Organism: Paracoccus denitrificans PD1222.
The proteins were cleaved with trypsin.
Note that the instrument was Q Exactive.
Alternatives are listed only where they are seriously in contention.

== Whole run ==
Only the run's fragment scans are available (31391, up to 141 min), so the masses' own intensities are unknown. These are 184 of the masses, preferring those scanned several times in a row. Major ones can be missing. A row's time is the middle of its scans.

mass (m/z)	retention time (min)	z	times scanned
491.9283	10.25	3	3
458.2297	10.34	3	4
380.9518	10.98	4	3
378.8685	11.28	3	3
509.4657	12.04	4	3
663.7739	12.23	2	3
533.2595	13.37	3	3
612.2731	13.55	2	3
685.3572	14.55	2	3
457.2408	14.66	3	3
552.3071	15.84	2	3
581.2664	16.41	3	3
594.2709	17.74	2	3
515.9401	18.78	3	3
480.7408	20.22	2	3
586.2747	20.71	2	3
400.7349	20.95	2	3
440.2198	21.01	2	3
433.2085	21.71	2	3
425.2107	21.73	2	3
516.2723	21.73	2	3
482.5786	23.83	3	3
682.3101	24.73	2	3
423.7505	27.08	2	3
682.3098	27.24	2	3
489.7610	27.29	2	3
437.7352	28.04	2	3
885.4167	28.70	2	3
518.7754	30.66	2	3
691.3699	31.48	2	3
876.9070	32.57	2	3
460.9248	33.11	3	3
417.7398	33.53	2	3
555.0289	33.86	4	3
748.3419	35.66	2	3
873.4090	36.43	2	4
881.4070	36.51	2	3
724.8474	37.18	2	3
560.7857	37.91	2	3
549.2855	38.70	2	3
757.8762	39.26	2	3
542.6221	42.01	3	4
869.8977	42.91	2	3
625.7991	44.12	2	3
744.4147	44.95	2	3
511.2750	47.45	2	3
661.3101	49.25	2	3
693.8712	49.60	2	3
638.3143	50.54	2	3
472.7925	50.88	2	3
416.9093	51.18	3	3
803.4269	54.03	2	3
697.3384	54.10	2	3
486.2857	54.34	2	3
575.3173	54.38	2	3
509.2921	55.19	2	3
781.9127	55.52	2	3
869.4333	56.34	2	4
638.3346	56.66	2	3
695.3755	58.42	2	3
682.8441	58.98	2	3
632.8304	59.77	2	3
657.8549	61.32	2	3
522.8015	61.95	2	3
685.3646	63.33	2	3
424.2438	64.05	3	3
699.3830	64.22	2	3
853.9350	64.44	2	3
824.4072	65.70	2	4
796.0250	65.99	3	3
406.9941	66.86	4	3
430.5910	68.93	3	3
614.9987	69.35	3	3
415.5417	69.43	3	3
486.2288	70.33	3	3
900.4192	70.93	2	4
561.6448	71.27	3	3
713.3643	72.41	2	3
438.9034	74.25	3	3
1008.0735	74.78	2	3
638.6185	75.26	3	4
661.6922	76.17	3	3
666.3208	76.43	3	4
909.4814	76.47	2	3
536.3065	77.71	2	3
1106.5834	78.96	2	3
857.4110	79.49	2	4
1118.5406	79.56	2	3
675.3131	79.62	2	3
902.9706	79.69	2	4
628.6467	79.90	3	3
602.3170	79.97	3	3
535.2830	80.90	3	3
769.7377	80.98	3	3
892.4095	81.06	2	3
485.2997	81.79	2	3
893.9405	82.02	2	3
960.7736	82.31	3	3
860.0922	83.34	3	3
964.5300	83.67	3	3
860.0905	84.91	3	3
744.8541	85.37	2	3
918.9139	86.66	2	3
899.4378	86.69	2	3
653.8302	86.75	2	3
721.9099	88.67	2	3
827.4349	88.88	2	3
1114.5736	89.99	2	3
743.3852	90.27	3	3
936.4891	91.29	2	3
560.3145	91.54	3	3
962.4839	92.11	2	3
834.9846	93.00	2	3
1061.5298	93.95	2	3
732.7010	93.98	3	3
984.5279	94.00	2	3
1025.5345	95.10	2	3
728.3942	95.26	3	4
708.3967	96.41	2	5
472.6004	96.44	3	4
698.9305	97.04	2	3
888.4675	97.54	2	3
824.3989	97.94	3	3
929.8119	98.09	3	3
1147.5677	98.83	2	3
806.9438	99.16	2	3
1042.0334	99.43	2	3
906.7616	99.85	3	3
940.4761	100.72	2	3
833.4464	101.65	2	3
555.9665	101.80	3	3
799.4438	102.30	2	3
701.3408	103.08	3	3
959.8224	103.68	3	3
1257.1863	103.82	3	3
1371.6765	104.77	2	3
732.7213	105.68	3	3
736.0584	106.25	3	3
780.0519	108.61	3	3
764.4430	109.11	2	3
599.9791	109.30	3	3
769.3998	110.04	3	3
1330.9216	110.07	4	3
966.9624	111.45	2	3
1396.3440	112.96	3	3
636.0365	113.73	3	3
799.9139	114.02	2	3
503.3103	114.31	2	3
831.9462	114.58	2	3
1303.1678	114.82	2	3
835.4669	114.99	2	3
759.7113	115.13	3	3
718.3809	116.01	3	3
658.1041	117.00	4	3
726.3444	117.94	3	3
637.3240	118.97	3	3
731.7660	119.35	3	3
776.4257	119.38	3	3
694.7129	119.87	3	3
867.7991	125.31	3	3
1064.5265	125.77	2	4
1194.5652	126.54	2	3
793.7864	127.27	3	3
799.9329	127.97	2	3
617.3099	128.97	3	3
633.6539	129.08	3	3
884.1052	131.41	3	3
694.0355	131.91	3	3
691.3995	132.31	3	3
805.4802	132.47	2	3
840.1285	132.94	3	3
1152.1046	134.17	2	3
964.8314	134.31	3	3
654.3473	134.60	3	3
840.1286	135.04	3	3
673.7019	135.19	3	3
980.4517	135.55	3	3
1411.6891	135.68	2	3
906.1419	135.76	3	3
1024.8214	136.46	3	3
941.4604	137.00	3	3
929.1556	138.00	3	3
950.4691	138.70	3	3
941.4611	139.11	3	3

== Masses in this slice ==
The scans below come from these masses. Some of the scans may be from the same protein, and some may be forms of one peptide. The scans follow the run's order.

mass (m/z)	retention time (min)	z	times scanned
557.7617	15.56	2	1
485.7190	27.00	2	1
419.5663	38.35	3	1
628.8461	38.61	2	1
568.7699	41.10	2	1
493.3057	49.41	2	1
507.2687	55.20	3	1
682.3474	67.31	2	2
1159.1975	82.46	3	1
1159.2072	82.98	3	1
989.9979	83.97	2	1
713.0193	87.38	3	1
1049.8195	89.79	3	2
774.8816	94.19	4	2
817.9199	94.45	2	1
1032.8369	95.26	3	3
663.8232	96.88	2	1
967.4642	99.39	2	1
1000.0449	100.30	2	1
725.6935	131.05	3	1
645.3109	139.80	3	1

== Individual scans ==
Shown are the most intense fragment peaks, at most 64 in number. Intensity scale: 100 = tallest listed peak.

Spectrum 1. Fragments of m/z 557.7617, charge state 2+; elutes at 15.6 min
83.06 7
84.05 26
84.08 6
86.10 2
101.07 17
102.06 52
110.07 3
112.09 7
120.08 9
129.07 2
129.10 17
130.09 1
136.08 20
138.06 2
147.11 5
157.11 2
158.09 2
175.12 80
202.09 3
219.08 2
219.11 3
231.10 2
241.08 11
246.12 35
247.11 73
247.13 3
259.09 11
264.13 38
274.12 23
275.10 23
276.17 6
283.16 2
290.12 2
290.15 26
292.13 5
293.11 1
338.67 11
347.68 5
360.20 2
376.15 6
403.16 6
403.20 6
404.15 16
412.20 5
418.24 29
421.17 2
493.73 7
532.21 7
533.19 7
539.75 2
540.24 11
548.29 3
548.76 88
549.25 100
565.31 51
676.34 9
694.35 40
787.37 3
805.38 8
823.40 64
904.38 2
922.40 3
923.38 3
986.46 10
ID: QYEEFKDR (0.99)
Protein: Transcription termination/antitermination protein NusA (nusA, A1B585)
Peak identities: 175.12 is y(1) +R, 290.15 is y(2) +D, 418.24 is y(3) +K, 565.31 is y(4) +F, 283.16 is y(4)++, 694.35 is y(5) +E, 347.68 is y(5)++, 823.40 is y(6) +E, 412.20 is y(6)++, 986.46 is y(7) +Y, 493.73 is y(7)++, 292.13 is b(2) +QY, 421.17 is b(3) +E, 157.11 is y(1)-H2O, 158.09 is y(1)-NH3, 548.29 is y(4)-NH3, 676.34 is y(5)-H2O, 338.67 is y(5)-H2O++, 805.38 is y(6)-H2O, 403.20 is y(6)-H2O++, 274.12 is b(2)-H2O, 275.10 is b(2)-NH3, 403.16 is b(3)-H2O, 404.15 is b(3)-NH3, 532.21 is b(4)-H2O, 533.19 is b(4)-NH3, 922.40 is b(7)-H2O, 923.38 is b(7)-NH3, 101.07 is a(1), 264.13 is a(2), 548.76 is p-H2O++, 549.25 is p-NH3++, 231.10 is int(EE-CO), 241.08 is int(EE-H2O), 259.09 is int(EE), 276.17 is int(FK), 293.11 is int(YE), 84.05 is Imm-E-H2O, 84.08 is Imm-K-NH3, 102.06 is Imm-E, 112.09 is Imm-R-NH3, 120.08 is Imm-F, 136.08 is Imm-Y

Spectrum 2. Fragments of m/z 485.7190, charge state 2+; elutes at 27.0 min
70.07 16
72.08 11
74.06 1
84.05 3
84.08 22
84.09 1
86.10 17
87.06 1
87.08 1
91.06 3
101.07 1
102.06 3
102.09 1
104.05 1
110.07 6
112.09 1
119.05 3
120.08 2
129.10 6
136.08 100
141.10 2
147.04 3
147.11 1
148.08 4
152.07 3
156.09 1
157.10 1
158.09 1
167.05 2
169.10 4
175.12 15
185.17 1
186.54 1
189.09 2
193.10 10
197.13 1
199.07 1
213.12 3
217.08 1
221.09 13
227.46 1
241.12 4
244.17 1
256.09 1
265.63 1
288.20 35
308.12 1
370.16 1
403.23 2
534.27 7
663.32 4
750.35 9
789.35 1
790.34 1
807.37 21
ID: YGSEMDIR (0.99)
Protein: Transcription termination/antitermination protein NusA (nusA, A1B585)
Peak identities: 175.12 is y(1) +R, 288.20 is y(2) +I, 403.23 is y(3) +D, 534.27 is y(4) +M, 663.32 is y(5) +E, 750.35 is y(6) +S, 807.37 is y(7) +G, 221.09 is b(2) +YG, 308.12 is b(3) +S, 158.09 is y(1)-NH3, 789.35 is y(7)-H2O, 790.34 is y(7)-NH3, 193.10 is a(2), 189.09 is int(SE-CO), 199.07 is int(SE-H2O), 217.08 is int(SE), 84.05 is Imm-E-H2O, 86.10 is Imm-L/I, 102.06 is Imm-E, 104.05 is Imm-M, 112.09 is Imm-R-NH3, 136.08 is Imm-Y

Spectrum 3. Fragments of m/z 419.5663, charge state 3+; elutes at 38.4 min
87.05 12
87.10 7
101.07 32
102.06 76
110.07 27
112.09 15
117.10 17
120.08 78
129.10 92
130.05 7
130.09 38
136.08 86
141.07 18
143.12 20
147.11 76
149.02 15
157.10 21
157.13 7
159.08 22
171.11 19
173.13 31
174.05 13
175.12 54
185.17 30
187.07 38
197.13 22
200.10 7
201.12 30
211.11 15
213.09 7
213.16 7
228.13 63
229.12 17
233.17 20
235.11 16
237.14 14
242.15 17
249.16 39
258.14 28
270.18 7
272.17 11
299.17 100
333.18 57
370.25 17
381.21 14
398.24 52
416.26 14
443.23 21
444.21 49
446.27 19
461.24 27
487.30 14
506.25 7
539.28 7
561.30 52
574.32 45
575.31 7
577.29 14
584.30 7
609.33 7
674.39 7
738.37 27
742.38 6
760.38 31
ID: VQAVVGELQGEK (0.99)
Protein: Transcription termination/antitermination protein NusA (nusA, A1B585)
Peak identities: 147.11 is y(1) +K, 333.18 is y(3) +GE, 461.24 is y(4) +Q, 574.32 is y(5) +L, 760.38 is y(7) +GE, 228.13 is b(2) +VQ, 299.17 is b(3) +A, 398.24 is b(4) +V, 129.10 is y(1)-H2O, 130.09 is y(1)-NH3, 258.14 is y(2)-H2O, 443.23 is y(4)-H2O, 444.21 is y(4)-NH3, 742.38 is y(7)-H2O, 211.11 is b(2)-NH3, 381.21 is b(4)-NH3, 370.25 is a(4), 270.18 is int(AVV), 101.07 is Imm-Q, 102.06 is Imm-E

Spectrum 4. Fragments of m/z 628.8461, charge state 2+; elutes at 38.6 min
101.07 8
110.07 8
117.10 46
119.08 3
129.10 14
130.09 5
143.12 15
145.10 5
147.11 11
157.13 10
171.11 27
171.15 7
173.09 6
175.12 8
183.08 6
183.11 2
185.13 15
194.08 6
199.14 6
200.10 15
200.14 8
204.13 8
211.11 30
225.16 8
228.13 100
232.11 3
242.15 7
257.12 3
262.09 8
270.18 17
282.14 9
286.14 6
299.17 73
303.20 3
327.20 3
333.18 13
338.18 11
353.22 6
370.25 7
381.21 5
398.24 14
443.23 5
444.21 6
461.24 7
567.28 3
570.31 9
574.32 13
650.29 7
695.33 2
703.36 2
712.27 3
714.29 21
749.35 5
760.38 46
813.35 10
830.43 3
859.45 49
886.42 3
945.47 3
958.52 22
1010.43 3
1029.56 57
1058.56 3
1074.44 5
Same neutral mass as scan 3, at another charge and at about the same time. The peaks in common include scan 3's b(2), b(3), b(4), y(1), y(3), y(4), y(5) and y(7).
ID: VQAVVGELQGEK (0.99)
Protein: Transcription termination/antitermination protein NusA (nusA, A1B585)
Peak identities: 147.11 is y(1) +K, 333.18 is y(3) +GE, 461.24 is y(4) +Q, 574.32 is y(5) +L, 703.36 is y(6) +E, 760.38 is y(7) +G, 859.45 is y(8) +V, 958.52 is y(9) +V, 1029.56 is y(10) +A, 228.13 is b(2) +VQ, 299.17 is b(3) +A, 398.24 is b(4) +V, 129.10 is y(1)-H2O, 130.09 is y(1)-NH3, 444.21 is y(4)-NH3, 570.31 is y(11)-H2O++, 211.11 is b(2)-NH3, 282.14 is b(3)-NH3, 381.21 is b(4)-NH3, 200.14 is a(2), 370.25 is a(4), 143.12 is int(AV-CO), 171.11 is int(AV), 171.15 is int(VV-CO), 199.14 is int(VV), 200.10 is int(QA), 242.15 is int(LQ), 270.18 is int(AVV), 286.14 is int(VGE), 327.20 is int(AVVG), 101.07 is Imm-Q

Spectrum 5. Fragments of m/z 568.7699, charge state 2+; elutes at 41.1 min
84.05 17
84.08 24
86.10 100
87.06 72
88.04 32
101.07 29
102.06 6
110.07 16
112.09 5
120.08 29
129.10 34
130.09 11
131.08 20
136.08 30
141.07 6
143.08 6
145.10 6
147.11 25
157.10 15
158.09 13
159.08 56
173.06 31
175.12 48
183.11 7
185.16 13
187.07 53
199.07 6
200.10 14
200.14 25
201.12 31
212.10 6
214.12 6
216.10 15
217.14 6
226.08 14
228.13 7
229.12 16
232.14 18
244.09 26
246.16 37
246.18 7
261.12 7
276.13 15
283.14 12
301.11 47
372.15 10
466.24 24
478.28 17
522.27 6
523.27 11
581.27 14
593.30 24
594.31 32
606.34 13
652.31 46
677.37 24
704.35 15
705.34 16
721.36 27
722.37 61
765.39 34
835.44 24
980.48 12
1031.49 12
ID: DGAQLADFSGR (0.99)
Protein: Transcription termination/antitermination protein NusA (nusA, A1B585)
Peak identities: 175.12 is y(1) +R, 232.14 is y(2) +G, 466.24 is y(4) +FS, 581.27 is y(5) +D, 652.31 is y(6) +A, 765.39 is y(7) +L, 173.06 is b(2) +DG, 244.09 is b(3) +A, 372.15 is b(4) +Q, 158.09 is y(1)-NH3, 226.08 is b(3)-H2O, 88.04 is a(1), 216.10 is a(3), 84.05 is Imm-Q-NH3, 86.10 is Imm-L/I, 101.07 is Imm-Q, 112.09 is Imm-R-NH3, 120.08 is Imm-F

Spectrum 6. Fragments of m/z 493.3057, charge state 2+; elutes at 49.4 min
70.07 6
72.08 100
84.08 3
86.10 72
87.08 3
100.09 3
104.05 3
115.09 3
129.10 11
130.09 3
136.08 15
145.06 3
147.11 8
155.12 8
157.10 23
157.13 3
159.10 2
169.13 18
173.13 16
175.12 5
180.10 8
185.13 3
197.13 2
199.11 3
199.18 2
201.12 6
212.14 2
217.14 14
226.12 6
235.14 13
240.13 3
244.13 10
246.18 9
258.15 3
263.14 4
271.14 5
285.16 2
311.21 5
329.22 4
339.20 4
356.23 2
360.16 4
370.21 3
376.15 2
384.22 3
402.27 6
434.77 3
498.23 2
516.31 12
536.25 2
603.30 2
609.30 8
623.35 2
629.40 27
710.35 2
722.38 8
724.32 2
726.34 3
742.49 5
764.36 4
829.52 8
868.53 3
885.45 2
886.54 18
ID: VGSIINGVVK (0.99)
Protein: Transcription termination/antitermination protein NusA (nusA, A1B585)
Peak identities: 147.11 is y(1) +K, 246.18 is y(2) +V, 402.27 is y(4) +GV, 516.31 is y(5) +N, 629.40 is y(6) +I, 742.49 is y(7) +I, 829.52 is y(8) +S, 886.54 is y(9) +G, 157.10 is b(2) +VG, 244.13 is b(3) +S, 130.09 is y(1)-NH3, 868.53 is y(9)-H2O, 434.77 is y(9)-H2O++, 226.12 is b(3)-H2O, 339.20 is b(4)-H2O, 623.35 is b(7)-H2O, 129.10 is a(2), 145.06 is int(GS), 173.13 is int(SI-CO), 201.12 is int(SI), 240.13 is int(GSI-H2O), 258.15 is int(GSI), 271.14 is int(NGV), 285.16 is int(ING), 370.21 is int(NGVV), 384.22 is int(INGV), 72.08 is Imm-V, 84.08 is Imm-K-NH3, 86.10 is Imm-L/I

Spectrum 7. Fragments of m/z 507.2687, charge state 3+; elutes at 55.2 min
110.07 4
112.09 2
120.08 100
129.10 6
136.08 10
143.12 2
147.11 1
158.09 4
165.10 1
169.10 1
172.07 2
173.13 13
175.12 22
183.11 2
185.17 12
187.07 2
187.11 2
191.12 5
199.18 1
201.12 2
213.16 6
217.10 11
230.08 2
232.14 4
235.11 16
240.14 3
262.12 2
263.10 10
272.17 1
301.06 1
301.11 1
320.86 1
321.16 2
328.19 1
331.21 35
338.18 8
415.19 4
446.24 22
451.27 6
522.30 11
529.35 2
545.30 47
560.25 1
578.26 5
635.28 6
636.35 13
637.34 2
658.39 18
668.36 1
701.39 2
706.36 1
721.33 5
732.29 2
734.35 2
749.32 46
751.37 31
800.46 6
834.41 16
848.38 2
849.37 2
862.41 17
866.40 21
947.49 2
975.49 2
ID: REEYGNIIVDVGR (0.99)
Protein: Transcription termination/antitermination protein NusA (nusA, A1B585)
Peak identities: 175.12 is y(1) +R, 232.14 is y(2) +G, 331.21 is y(3) +V, 446.24 is y(4) +D, 545.30 is y(5) +V, 658.39 is y(6) +I, 415.19 is b(3) +REE, 578.26 is b(4) +Y, 635.28 is b(5) +G, 749.32 is b(6) +N, 862.41 is b(7) +I, 975.49 is b(8) +I, 158.09 is y(1)-NH3, 560.25 is b(4)-H2O, 732.29 is b(6)-NH3, 721.33 is a(6), 834.41 is a(7), 947.49 is a(8), 172.07 is int(GN), 185.17 is int(IV-CO), 213.16 is int(IV), 328.19 is int(IVD), 112.09 is Imm-R-NH3, 136.08 is Imm-Y

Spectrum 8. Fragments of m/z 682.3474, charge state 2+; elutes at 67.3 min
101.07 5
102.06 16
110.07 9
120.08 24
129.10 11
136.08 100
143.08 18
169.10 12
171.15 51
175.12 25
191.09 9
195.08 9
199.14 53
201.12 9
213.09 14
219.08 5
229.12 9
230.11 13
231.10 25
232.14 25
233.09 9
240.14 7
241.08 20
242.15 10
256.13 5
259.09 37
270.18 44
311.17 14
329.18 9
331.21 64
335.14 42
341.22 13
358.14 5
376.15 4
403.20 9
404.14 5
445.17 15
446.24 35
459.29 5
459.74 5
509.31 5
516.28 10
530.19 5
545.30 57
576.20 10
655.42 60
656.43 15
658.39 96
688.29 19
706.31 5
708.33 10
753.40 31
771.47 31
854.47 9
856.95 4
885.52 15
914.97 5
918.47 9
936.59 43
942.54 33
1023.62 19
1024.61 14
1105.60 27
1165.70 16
Against scan 7, this peptide measures about 156.10 Da lighter. Shared peaks include scan 7's y(1), y(2), y(3), y(4), y(5) and y(6). Moved by the same mass: that scan's b(3) to 259.09 (b(2) here), b(7) to 706.31 (b(6) here).
ID: EEYGNIIVDVGR (0.99)
Protein: Transcription termination/antitermination protein NusA (nusA, A1B585)
Peak identities: 175.12 is y(1) +R, 232.14 is y(2) +G, 331.21 is y(3) +V, 446.24 is y(4) +D, 545.30 is y(5) +V, 658.39 is y(6) +I, 771.47 is y(7) +I, 885.52 is y(8) +N, 942.54 is y(9) +G, 1105.60 is y(10) +Y, 259.09 is b(2) +EE, 706.31 is b(6), 241.08 is b(2)-H2O, 404.14 is b(3)-H2O, 688.29 is b(6)-H2O, 102.06 is a(1), 231.10 is a(2), 335.14 is int(YGN), 341.22 is int(NII), 136.08 is Imm-Y

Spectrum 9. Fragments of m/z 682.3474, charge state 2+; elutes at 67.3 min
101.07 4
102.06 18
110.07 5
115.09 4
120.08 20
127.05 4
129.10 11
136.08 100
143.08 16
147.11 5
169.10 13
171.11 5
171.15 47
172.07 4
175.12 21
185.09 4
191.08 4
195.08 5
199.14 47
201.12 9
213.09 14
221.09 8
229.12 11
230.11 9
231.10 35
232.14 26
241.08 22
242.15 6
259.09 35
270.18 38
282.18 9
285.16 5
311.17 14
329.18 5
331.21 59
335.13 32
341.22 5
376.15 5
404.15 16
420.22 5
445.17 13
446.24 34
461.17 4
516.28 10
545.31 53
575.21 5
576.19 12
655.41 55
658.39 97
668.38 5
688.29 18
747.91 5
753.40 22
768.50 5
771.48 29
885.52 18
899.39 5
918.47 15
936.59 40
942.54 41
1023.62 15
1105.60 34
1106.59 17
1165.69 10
The same precursor as scan 8 and at about the same time. Recurring here: scan 8's y(3), y(4), y(5), y(6), y(7), y(8), y(9) and y(10).
ID: EEYGNIIVDVGR (0.99)
Protein: Transcription termination/antitermination protein NusA (nusA, A1B585)
Peak identities: 175.12 is y(1) +R, 232.14 is y(2) +G, 331.21 is y(3) +V, 446.24 is y(4) +D, 545.31 is y(5) +V, 658.39 is y(6) +I, 771.48 is y(7) +I, 885.52 is y(8) +N, 942.54 is y(9) +G, 1105.60 is y(10) +Y, 259.09 is b(2) +EE, 241.08 is b(2)-H2O, 404.15 is b(3)-H2O, 461.17 is b(4)-H2O, 575.21 is b(5)-H2O, 576.19 is b(5)-NH3, 688.29 is b(6)-H2O, 102.06 is a(1), 231.10 is a(2), 172.07 is int(GN), 221.09 is int(YG), 285.16 is int(GNI), 335.13 is int(YGN), 341.22 is int(NII), 136.08 is Imm-Y

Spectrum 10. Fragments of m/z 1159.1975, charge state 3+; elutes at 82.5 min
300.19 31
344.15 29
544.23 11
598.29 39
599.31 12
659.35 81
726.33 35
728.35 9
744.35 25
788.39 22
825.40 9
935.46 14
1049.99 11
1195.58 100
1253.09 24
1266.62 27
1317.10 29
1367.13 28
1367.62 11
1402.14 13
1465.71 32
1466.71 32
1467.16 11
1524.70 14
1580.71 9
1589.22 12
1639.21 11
ID: TVVEDEAVENYQAQFTADQAAPYFEPSKDGR (0.90)
Protein: Transcription termination/antitermination protein NusA (nusA, A1B585)
Peak identities: 659.35 is y(6), 788.39 is y(7) +E, 935.46 is y(8) +F, 1195.58 is y(10) +PY, 598.29 is y(10)++, 1266.62 is y(11) +A, 1465.71 is y(13) +QA, 1049.99 is y(19)++, 1317.10 is y(23)++, 300.19 is b(3) +TVV, 744.35 is b(7), 726.33 is b(7)-H2O, 825.40 is b(8)-H2O, 344.15 is int(VED), 1466.71 is y(13) M+1

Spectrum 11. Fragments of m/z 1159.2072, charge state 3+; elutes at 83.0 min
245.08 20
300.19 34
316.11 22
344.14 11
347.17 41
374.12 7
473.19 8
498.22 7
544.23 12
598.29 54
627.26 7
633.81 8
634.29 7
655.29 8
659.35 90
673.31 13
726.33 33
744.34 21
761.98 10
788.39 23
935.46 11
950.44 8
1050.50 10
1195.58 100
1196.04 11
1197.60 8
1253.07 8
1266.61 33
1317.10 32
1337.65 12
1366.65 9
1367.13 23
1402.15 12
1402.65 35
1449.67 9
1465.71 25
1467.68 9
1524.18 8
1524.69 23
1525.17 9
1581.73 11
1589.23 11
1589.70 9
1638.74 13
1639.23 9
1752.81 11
The same precursor as scan 10. Shared peaks include scan 10's y(6), y(7), y(8), y(10), y(10)++, y(11), y(13) and y(23)++.
ID: TVVEDEAVENYQAQFTADQAAPYFEPSKDGR (0.99)
Protein: Transcription termination/antitermination protein NusA (nusA, A1B585)
Peak identities: 347.17 is y(3) +DGR, 659.35 is y(6) +PSK, 788.39 is y(7) +E, 935.46 is y(8) +F, 1195.58 is y(10) +PY, 598.29 is y(10)++, 1266.61 is y(11) +A, 633.81 is y(11)++, 1337.65 is y(12) +A, 1465.71 is y(13) +Q, 1752.81 is y(16) +TAD, 950.44 is y(17)++ +F, 1317.10 is y(23)++, 1402.15 is y(25)++ +AV, 1524.18 is y(27)++ +DE, 300.19 is b(3) +TVV, 673.31 is b(6) +EDE, 744.34 is b(7) +A, 655.29 is b(6)-H2O, 726.33 is b(7)-H2O, 245.08 is int(ED), 316.11 is int(DEA), 344.14 is int(VED), 374.12 is int(EDE), 473.19 is int(VEDE), 634.29 is int(PYFEP), 1402.65 is y(25)++ M+1, 1524.69 is y(27)++ M+1

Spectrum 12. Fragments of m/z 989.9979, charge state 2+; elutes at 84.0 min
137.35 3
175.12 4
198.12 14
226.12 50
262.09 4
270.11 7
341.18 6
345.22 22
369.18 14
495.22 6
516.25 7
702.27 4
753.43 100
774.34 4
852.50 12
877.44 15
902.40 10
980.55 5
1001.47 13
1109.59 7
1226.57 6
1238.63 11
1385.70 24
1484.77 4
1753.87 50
ID: PQPGDVFEEQVPPVDLGR (0.99)
Protein: Transcription termination/antitermination protein NusA (nusA, A1B585)
Peak identities: 175.12 is y(1) +R, 345.22 is y(3) +LG, 753.43 is y(7), 852.50 is y(8) +V, 980.55 is y(9) +Q, 1109.59 is y(10) +E, 1238.63 is y(11) +E, 1385.70 is y(12) +F, 1484.77 is y(13) +V, 1753.87 is y(16) +PGD, 877.44 is y(16)++, 226.12 is b(2) +PQ, 495.22 is b(5) +PGD, 1226.57 is b(11), 198.12 is a(2), 270.11 is int(PGD), 369.18 is int(PGDV), 516.25 is int(PGDVF)

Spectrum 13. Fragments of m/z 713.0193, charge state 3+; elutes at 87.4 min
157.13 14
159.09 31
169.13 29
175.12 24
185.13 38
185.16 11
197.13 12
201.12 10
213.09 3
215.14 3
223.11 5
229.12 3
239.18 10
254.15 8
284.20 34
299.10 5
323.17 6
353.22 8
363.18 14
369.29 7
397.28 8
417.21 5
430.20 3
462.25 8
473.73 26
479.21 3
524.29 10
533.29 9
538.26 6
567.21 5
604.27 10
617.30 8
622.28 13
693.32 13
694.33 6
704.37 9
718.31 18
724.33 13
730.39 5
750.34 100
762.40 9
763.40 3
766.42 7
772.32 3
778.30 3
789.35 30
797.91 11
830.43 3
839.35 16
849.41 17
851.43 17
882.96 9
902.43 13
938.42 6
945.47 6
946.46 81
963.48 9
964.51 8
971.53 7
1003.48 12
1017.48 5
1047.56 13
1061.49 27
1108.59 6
ID: IAVISYDNSIDPVGAC(+57.02)VGMR (0.99)
Protein: Transcription termination/antitermination protein NusA (nusA, A1B585)
Peak identities: 175.12 is y(1) +R, 363.18 is y(3) +GM, 462.25 is y(4) +V, 622.28 is y(5) +C(+57.02), 693.32 is y(6) +A, 750.34 is y(7) +G, 849.41 is y(8) +V, 946.46 is y(9) +P, 473.73 is y(9)++, 1061.49 is y(10) +D, 185.13 is b(2) +IA, 284.20 is b(3) +V, 397.28 is b(4) +I, 762.40 is b(7) +SYD, 963.48 is b(9) +NS, 1003.48 is y(19)-H2O++, 945.47 is b(9)-H2O, 157.13 is a(2), 369.29 is a(4), 169.13 is int(PV-CO), 197.13 is int(PV), 201.12 is int(IS), 213.09 is int(DP), 229.12 is int(ID), 254.15 is int(PVG), 430.20 is int(DNSI), 479.21 is int(ISYD)

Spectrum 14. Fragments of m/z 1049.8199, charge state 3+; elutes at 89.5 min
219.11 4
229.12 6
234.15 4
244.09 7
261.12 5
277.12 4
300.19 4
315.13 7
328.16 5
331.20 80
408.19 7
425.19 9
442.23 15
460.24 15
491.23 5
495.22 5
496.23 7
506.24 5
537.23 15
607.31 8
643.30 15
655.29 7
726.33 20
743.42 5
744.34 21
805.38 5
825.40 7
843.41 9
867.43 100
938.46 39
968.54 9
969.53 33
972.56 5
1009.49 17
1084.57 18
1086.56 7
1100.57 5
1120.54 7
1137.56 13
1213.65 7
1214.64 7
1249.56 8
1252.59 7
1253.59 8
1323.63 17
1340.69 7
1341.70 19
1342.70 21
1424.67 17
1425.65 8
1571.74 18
Compared with scan 10, the neutral mass is about 328.13 Da lighter. The peaks in common include that scan's b(3) and b(7). Moved by the same mass: that scan's y(8) to 607.31 (y(5) here), y(10) to 867.43 (y(7) here), y(13) to 1137.56 (y(10) here).
ID: TVVEDEAVENYQAQFTADQAAPYFEPSK (0.99)
Protein: Transcription termination/antitermination protein NusA (nusA, A1B585)
Peak identities: 234.15 is y(2) +SK, 331.20 is y(3) +P, 460.24 is y(4) +E, 607.31 is y(5) +F, 867.43 is y(7) +PY, 938.46 is y(8) +A, 1009.49 is y(9) +A, 1137.56 is y(10) +Q, 1252.59 is y(11) +D, 1323.63 is y(12) +A, 1424.67 is y(13) +T, 1571.74 is y(14) +F, 300.19 is b(3) +TVV, 744.34 is b(7), 843.41 is b(8) +V, 1249.56 is b(11) +ENY, 442.23 is y(4)-H2O, 1120.54 is y(10)-NH3, 655.29 is b(6)-H2O, 726.33 is b(7)-H2O, 825.40 is b(8)-H2O, 229.12 is int(VE), 244.09 is int(EN), 261.12 is int(PY), 277.12 is int(FE), 315.13 is int(ADQ), 328.16 is int(QAQ), 408.19 is int(PYF), 537.23 is int(PYFE), 1253.59 is y(11) M+1

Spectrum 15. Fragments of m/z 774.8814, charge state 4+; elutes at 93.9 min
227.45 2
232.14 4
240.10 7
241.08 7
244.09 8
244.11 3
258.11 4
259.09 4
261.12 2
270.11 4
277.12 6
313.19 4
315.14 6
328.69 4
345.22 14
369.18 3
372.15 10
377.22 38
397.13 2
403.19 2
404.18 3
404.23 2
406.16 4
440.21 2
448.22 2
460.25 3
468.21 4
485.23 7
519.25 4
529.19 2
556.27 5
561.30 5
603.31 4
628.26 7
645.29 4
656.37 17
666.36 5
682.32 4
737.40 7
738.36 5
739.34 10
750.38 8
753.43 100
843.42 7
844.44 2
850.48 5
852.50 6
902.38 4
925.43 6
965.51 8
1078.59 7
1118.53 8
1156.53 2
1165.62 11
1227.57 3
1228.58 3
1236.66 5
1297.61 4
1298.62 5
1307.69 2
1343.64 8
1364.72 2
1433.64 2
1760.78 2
Compared with scan 12, the neutral mass is about 1117.52 Da heavier. The peaks in common include scan 12's y(3), y(7) and y(8). Moved by the same mass: that scan's b(2) to 1343.64 (b(13) here).
ID: DGAQLADFSGRPQPGDVFEEQVPPVDLGR (0.90)
Protein: Transcription termination/antitermination protein NusA (nusA, A1B585)
Peak identities: 232.14 is y(2) +GR, 345.22 is y(3) +L, 460.25 is y(4) +D, 656.37 is y(6) +PV, 328.69 is y(6)++, 753.43 is y(7) +P, 377.22 is y(7)++, 852.50 is y(8) +V, 372.15 is b(4), 485.23 is b(5) +L, 556.27 is b(6) +A, 1118.53 is b(11), 1343.64 is b(13) +PQ, 468.21 is b(5)-NH3, 240.10 is int(EQ-H2O), 241.08 is int(EE-H2O), 258.11 is int(EQ), 259.09 is int(EE), 270.11 is int(PGD), 277.12 is int(FE), 313.19 is int(AQL), 369.18 is int(PGDV), 406.16 is int(FEE), 645.29 is int(PGDVFE)

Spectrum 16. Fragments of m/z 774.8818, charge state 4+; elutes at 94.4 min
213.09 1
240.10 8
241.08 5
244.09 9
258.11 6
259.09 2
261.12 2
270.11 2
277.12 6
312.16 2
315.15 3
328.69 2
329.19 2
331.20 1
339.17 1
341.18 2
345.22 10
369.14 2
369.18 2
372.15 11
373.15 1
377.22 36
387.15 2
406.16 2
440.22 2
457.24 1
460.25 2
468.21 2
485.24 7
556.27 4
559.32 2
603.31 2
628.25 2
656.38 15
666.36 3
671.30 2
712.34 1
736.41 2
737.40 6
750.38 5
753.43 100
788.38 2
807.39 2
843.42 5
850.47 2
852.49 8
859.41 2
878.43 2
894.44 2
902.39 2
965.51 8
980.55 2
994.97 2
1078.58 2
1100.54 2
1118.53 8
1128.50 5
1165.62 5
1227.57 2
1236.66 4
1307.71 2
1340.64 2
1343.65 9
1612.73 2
Same precursor as scan 15. Shared peaks include that scan's b(13), y(3), y(4), y(6), y(6)++, y(7), y(7)++ and y(8).
ID: DGAQLADFSGRPQPGDVFEEQVPPVDLGR (0.99)
Protein: Transcription termination/antitermination protein NusA (nusA, A1B585)
Peak identities: 345.22 is y(3) +LGR, 460.25 is y(4) +D, 559.32 is y(5) +V, 656.38 is y(6) +P, 328.69 is y(6)++, 753.43 is y(7) +P, 377.22 is y(7)++, 852.49 is y(8) +V, 980.55 is y(9) +Q, 244.09 is b(3) +DGA, 372.15 is b(4) +Q, 485.24 is b(5) +L, 556.27 is b(6) +A, 671.30 is b(7) +D, 1118.53 is b(11), 1343.65 is b(13) +PQ, 1612.73 is b(16) +PGD, 736.41 is y(7)-NH3, 468.21 is b(5)-NH3, 712.34 is b(14)-NH3++, 457.24 is a(5), 240.10 is int(EQ-H2O), 241.08 is int(EE-H2O), 258.11 is int(EQ), 259.09 is int(EE), 270.11 is int(PGD), 277.12 is int(FE), 312.16 is int(PVD), 369.14 is int(EEQ-H2O), 387.15 is int(EEQ), 406.16 is int(FEE)

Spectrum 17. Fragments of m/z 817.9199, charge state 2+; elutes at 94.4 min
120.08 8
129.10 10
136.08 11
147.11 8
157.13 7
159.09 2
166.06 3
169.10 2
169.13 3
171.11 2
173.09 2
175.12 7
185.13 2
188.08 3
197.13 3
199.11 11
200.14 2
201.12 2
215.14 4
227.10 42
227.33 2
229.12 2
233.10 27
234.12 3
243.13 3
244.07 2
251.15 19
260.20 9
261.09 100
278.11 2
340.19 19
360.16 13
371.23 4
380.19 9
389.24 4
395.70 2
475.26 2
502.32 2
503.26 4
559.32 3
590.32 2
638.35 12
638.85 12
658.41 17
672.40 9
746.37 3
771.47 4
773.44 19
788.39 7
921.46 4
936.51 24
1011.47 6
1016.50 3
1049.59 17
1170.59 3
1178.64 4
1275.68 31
ID: MEVPEIYDGVIEIK (0.99)
Protein: Transcription termination/antitermination protein NusA (nusA, A1B585)
Peak identities: 147.11 is y(1) +K, 260.20 is y(2) +I, 389.24 is y(3) +E, 502.32 is y(4) +I, 658.41 is y(6) +GV, 773.44 is y(7) +D, 936.51 is y(8) +Y, 1049.59 is y(9) +I, 1178.64 is y(10) +E, 1275.68 is y(11) +P, 638.35 is y(11)++, 261.09 is b(2) +ME, 360.16 is b(3) +V, 129.10 is y(1)-H2O, 371.23 is y(3)-H2O, 233.10 is a(2), 169.13 is int(VP-CO), 197.13 is int(VP), 199.11 is int(PE-CO), 201.12 is int(EV-CO), 215.14 is int(EI-CO), 227.10 is int(PE), 229.12 is int(EV), 243.13 is int(EI), 340.19 is int(PEI), 136.08 is Imm-Y, 638.85 is y(11)++ M+1

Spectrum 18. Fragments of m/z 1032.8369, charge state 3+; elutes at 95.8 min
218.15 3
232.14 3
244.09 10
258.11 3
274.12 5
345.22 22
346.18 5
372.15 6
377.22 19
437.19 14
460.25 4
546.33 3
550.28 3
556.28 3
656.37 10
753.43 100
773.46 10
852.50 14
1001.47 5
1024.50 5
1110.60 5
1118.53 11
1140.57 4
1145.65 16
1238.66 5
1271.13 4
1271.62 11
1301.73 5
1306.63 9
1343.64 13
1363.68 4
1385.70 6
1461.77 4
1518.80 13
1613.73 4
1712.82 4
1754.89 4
Same neutral mass as scan 15, in a different charge state, but 2 min later. Recurring here: that scan's b(13), y(2), y(3), y(4), y(6), y(7), y(7)++ and y(8).
ID: DGAQLADFSGRPQPGDVFEEQVPPVDLGR (0.99)
Protein: Transcription termination/antitermination protein NusA (nusA, A1B585)
Peak identities: 232.14 is y(2) +GR, 345.22 is y(3) +L, 460.25 is y(4) +D, 656.37 is y(6) +PV, 753.43 is y(7) +P, 377.22 is y(7)++, 852.50 is y(8) +V, 1238.66 is y(11) +EEQ, 1385.70 is y(12) +F, 1271.13 is y(23)++, 1306.63 is y(24)++ +A, 244.09 is b(3) +DGA, 372.15 is b(4) +Q, 556.28 is b(6) +LA, 1118.53 is b(11), 1343.64 is b(13) +PQ, 258.11 is int(EQ), 1271.62 is y(23)++ M+1

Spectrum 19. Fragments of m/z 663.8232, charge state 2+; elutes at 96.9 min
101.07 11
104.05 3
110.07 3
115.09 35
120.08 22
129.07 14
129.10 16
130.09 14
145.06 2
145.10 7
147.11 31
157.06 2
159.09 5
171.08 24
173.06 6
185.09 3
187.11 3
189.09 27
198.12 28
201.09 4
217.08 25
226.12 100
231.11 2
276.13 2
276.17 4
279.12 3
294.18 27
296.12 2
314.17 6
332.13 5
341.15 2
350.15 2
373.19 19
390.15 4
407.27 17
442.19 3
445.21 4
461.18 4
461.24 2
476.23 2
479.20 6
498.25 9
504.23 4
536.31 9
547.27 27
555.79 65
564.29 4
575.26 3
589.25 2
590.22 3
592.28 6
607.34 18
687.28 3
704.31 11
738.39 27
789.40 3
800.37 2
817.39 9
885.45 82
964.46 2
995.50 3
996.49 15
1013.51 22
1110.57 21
ID: TDPQFMAELFK (0.99)
Protein: Transcription termination/antitermination protein NusA (nusA, A1B585)
Peak identities: 147.11 is y(1) +K, 294.18 is y(2) +F, 407.27 is y(3) +L, 536.31 is y(4) +E, 607.34 is y(5) +A, 738.39 is y(6) +M, 885.45 is y(7) +F, 1013.51 is y(8) +Q, 1110.57 is y(9) +P, 555.79 is y(9)++, 217.08 is b(2) +TD, 442.19 is b(4) +PQ, 129.10 is y(1)-H2O, 130.09 is y(1)-NH3, 276.17 is y(2)-H2O, 995.50 is y(8)-H2O, 996.49 is y(8)-NH3, 498.25 is y(8)-H2O++, 547.27 is y(9)-NH3++, 296.12 is b(3)-H2O, 189.09 is a(2), 198.12 is int(PQ-CO), 201.09 is int(AE), 226.12 is int(PQ), 276.13 is int(QF), 279.12 is int(FM), 314.17 is int(AEL), 332.13 is int(MAE), 341.15 is int(DPQ), 350.15 is int(FMA), 373.19 is int(PQF), 445.21 is int(MAEL), 461.24 is int(AELF), 479.20 is int(FMAE), 504.23 is int(PQFM), 575.26 is int(PQFMA), 704.31 is int(PQFMAE), 101.07 is Imm-Q, 104.05 is Imm-M, 120.08 is Imm-F

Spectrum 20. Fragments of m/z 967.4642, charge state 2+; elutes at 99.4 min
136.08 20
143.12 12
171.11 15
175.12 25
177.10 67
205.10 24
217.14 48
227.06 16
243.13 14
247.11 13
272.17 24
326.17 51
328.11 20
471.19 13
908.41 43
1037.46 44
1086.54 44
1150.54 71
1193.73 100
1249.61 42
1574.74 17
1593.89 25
ID: MIDPDLVIEAM(+15.99)EDSLAR (0.90)
Protein: Transcription termination/antitermination protein NusA (nusA, A1B585)
Peak identities: 175.12 is y(1) +R, 908.41 is y(8), 1037.46 is y(9) +E, 1150.54 is y(10) +I, 1249.61 is y(11) +V, 1086.54 is y(10)-CH4SO, 217.14 is a(2), 326.17 is int(IDP), 328.11 is int(DPD)

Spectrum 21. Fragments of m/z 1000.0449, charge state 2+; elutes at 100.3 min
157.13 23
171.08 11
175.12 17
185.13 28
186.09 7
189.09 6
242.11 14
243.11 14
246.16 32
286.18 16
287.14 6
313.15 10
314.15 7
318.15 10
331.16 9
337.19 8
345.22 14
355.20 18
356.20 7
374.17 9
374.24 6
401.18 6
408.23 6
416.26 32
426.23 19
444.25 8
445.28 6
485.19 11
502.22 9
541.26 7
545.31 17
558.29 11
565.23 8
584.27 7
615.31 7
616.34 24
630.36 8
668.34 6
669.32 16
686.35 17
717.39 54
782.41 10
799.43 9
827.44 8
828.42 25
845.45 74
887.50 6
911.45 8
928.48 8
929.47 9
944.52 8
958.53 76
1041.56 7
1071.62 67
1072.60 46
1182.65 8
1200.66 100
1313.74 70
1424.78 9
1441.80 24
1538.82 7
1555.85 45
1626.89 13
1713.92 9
ID: AITSANQLELLQTAEAVAR (0.99)
Protein: Transcription termination/antitermination protein NusA (nusA, A1B585)
Peak identities: 175.12 is y(1) +R, 246.16 is y(2) +A, 345.22 is y(3) +V, 416.26 is y(4) +A, 545.31 is y(5) +E, 616.34 is y(6) +A, 717.39 is y(7) +T, 845.45 is y(8) +Q, 958.53 is y(9) +L, 1071.62 is y(10) +L, 1200.66 is y(11) +E, 1313.74 is y(12) +L, 1441.80 is y(13) +Q, 1555.85 is y(14) +N, 1626.89 is y(15) +A, 1713.92 is y(16) +S, 185.13 is b(2) +AI, 286.18 is b(3) +T, 444.25 is b(5) +SA, 558.29 is b(6) +N, 686.35 is b(7) +Q, 799.43 is b(8) +L, 928.48 is b(9) +E, 1041.56 is b(10) +L, 827.44 is y(8)-H2O, 828.42 is y(8)-NH3, 1182.65 is y(11)-H2O, 1424.78 is y(13)-NH3, 1538.82 is y(14)-NH3, 355.20 is b(4)-H2O, 426.23 is b(5)-H2O, 541.26 is b(6)-NH3, 668.34 is b(7)-H2O, 669.32 is b(7)-NH3, 782.41 is b(8)-NH3, 911.45 is b(9)-NH3, 157.13 is a(2), 171.08 is int(TS-H2O), 186.09 is int(AN), 189.09 is int(TS), 243.11 is int(NQ), 314.15 is int(ANQ), 356.20 is int(NQL), 374.17 is int(TSAN), 401.18 is int(SANQ), 929.47 is b(9) M+1

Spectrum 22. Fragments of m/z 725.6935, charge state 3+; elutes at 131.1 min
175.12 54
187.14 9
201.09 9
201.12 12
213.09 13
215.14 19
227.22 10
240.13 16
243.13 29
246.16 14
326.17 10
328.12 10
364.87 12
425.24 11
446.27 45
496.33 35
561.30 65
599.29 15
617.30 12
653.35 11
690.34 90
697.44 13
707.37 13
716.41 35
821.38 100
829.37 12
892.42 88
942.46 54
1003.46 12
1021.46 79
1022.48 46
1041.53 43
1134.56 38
ID: EKMIDPDLVIEAMEDSLAR (0.99)
Protein: Transcription termination/antitermination protein NusA (nusA, A1B585)
Peak identities: 175.12 is y(1) +R, 246.16 is y(2) +A, 446.27 is y(4) +SL, 561.30 is y(5) +D, 690.34 is y(6) +E, 821.38 is y(7) +M, 892.42 is y(8) +A, 1021.46 is y(9) +E, 1134.56 is y(10) +I, 617.30 is b(5), 829.37 is b(7) +PD, 942.46 is b(8) +L, 1041.53 is b(9) +V, 1003.46 is y(9)-H2O, 240.13 is b(2)-H2O, 599.29 is b(5)-H2O, 201.09 is int(EA), 201.12 is int(SL), 213.09 is int(DP), 215.14 is int(IE-CO), 243.13 is int(IE), 326.17 is int(IDP), 328.12 is int(DPD), 425.24 is int(PDLV)

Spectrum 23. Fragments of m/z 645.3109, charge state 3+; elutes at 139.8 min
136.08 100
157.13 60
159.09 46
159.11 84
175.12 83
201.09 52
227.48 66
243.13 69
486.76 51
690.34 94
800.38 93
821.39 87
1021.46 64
Against scan 22, this peptide measures about 241.15 Da lighter. Shared peaks include scan 22's y(1), y(6), y(7) and y(9). Shifted by that mass: scan 22's b(9) to 800.38 (b(7) here).
ID: M(+15.99)IDPDLVIEAMEDSLAR (0.90)
Protein: Transcription termination/antitermination protein NusA (nusA, A1B585)
Peak identities: 175.12 is y(1) +R, 690.34 is y(6), 821.39 is y(7) +M, 1021.46 is y(9) +EA, 800.38 is b(7), 201.09 is int(EA), 243.13 is int(IE)

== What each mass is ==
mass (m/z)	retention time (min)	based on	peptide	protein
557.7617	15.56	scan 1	QYEEFKDR	nusA
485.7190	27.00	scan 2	YGSEMDIR	nusA
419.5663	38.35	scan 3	VQAVVGELQGEK	nusA
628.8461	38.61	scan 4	VQAVVGELQGEK	nusA
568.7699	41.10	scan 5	DGAQLADFSGR	nusA
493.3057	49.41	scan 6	VGSIINGVVK	nusA
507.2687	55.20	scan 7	REEYGNIIVDVGR	nusA
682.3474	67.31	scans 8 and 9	EEYGNIIVDVGR	nusA
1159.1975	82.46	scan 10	TVVEDEAVENYQAQFTADQAAPYFEPSKDGR	nusA
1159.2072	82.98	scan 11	TVVEDEAVENYQAQFTADQAAPYFEPSKDGR	nusA
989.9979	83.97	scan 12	PQPGDVFEEQVPPVDLGR	nusA
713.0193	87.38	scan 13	IAVISYDNSIDPVGAC(+57.02)VGMR	nusA
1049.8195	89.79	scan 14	TVVEDEAVENYQAQFTADQAAPYFEPSK	nusA
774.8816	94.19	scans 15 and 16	DGAQLADFSGRPQPGDVFEEQVPPVDLGR	nusA
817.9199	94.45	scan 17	MEVPEIYDGVIEIK	nusA
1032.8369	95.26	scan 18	DGAQLADFSGRPQPGDVFEEQVPPVDLGR	nusA
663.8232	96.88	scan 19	TDPQFMAELFK	nusA
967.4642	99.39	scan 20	MIDPDLVIEAM(+15.99)EDSLAR	nusA
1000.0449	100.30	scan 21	AITSANQLELLQTAEAVAR	nusA
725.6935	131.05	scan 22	EKMIDPDLVIEAMEDSLAR	nusA
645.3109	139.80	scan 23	M(+15.99)IDPDLVIEAMEDSLAR	nusA

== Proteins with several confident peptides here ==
- Scans 1, 2, 3, 4, 5, 6, 7, 8, 9, 10, 11, 12, 13, 14, 15, 16, 17, 18, 19, 20, 21, 22 and 23: 17 peptides of Transcription termination/antitermination protein NusA (nusA, A1B585). These scans cover residues 2-39, 45-52, 69-99, 105-133, 155-185, 228-252, 264-283 and 287-298 of its 559 residues.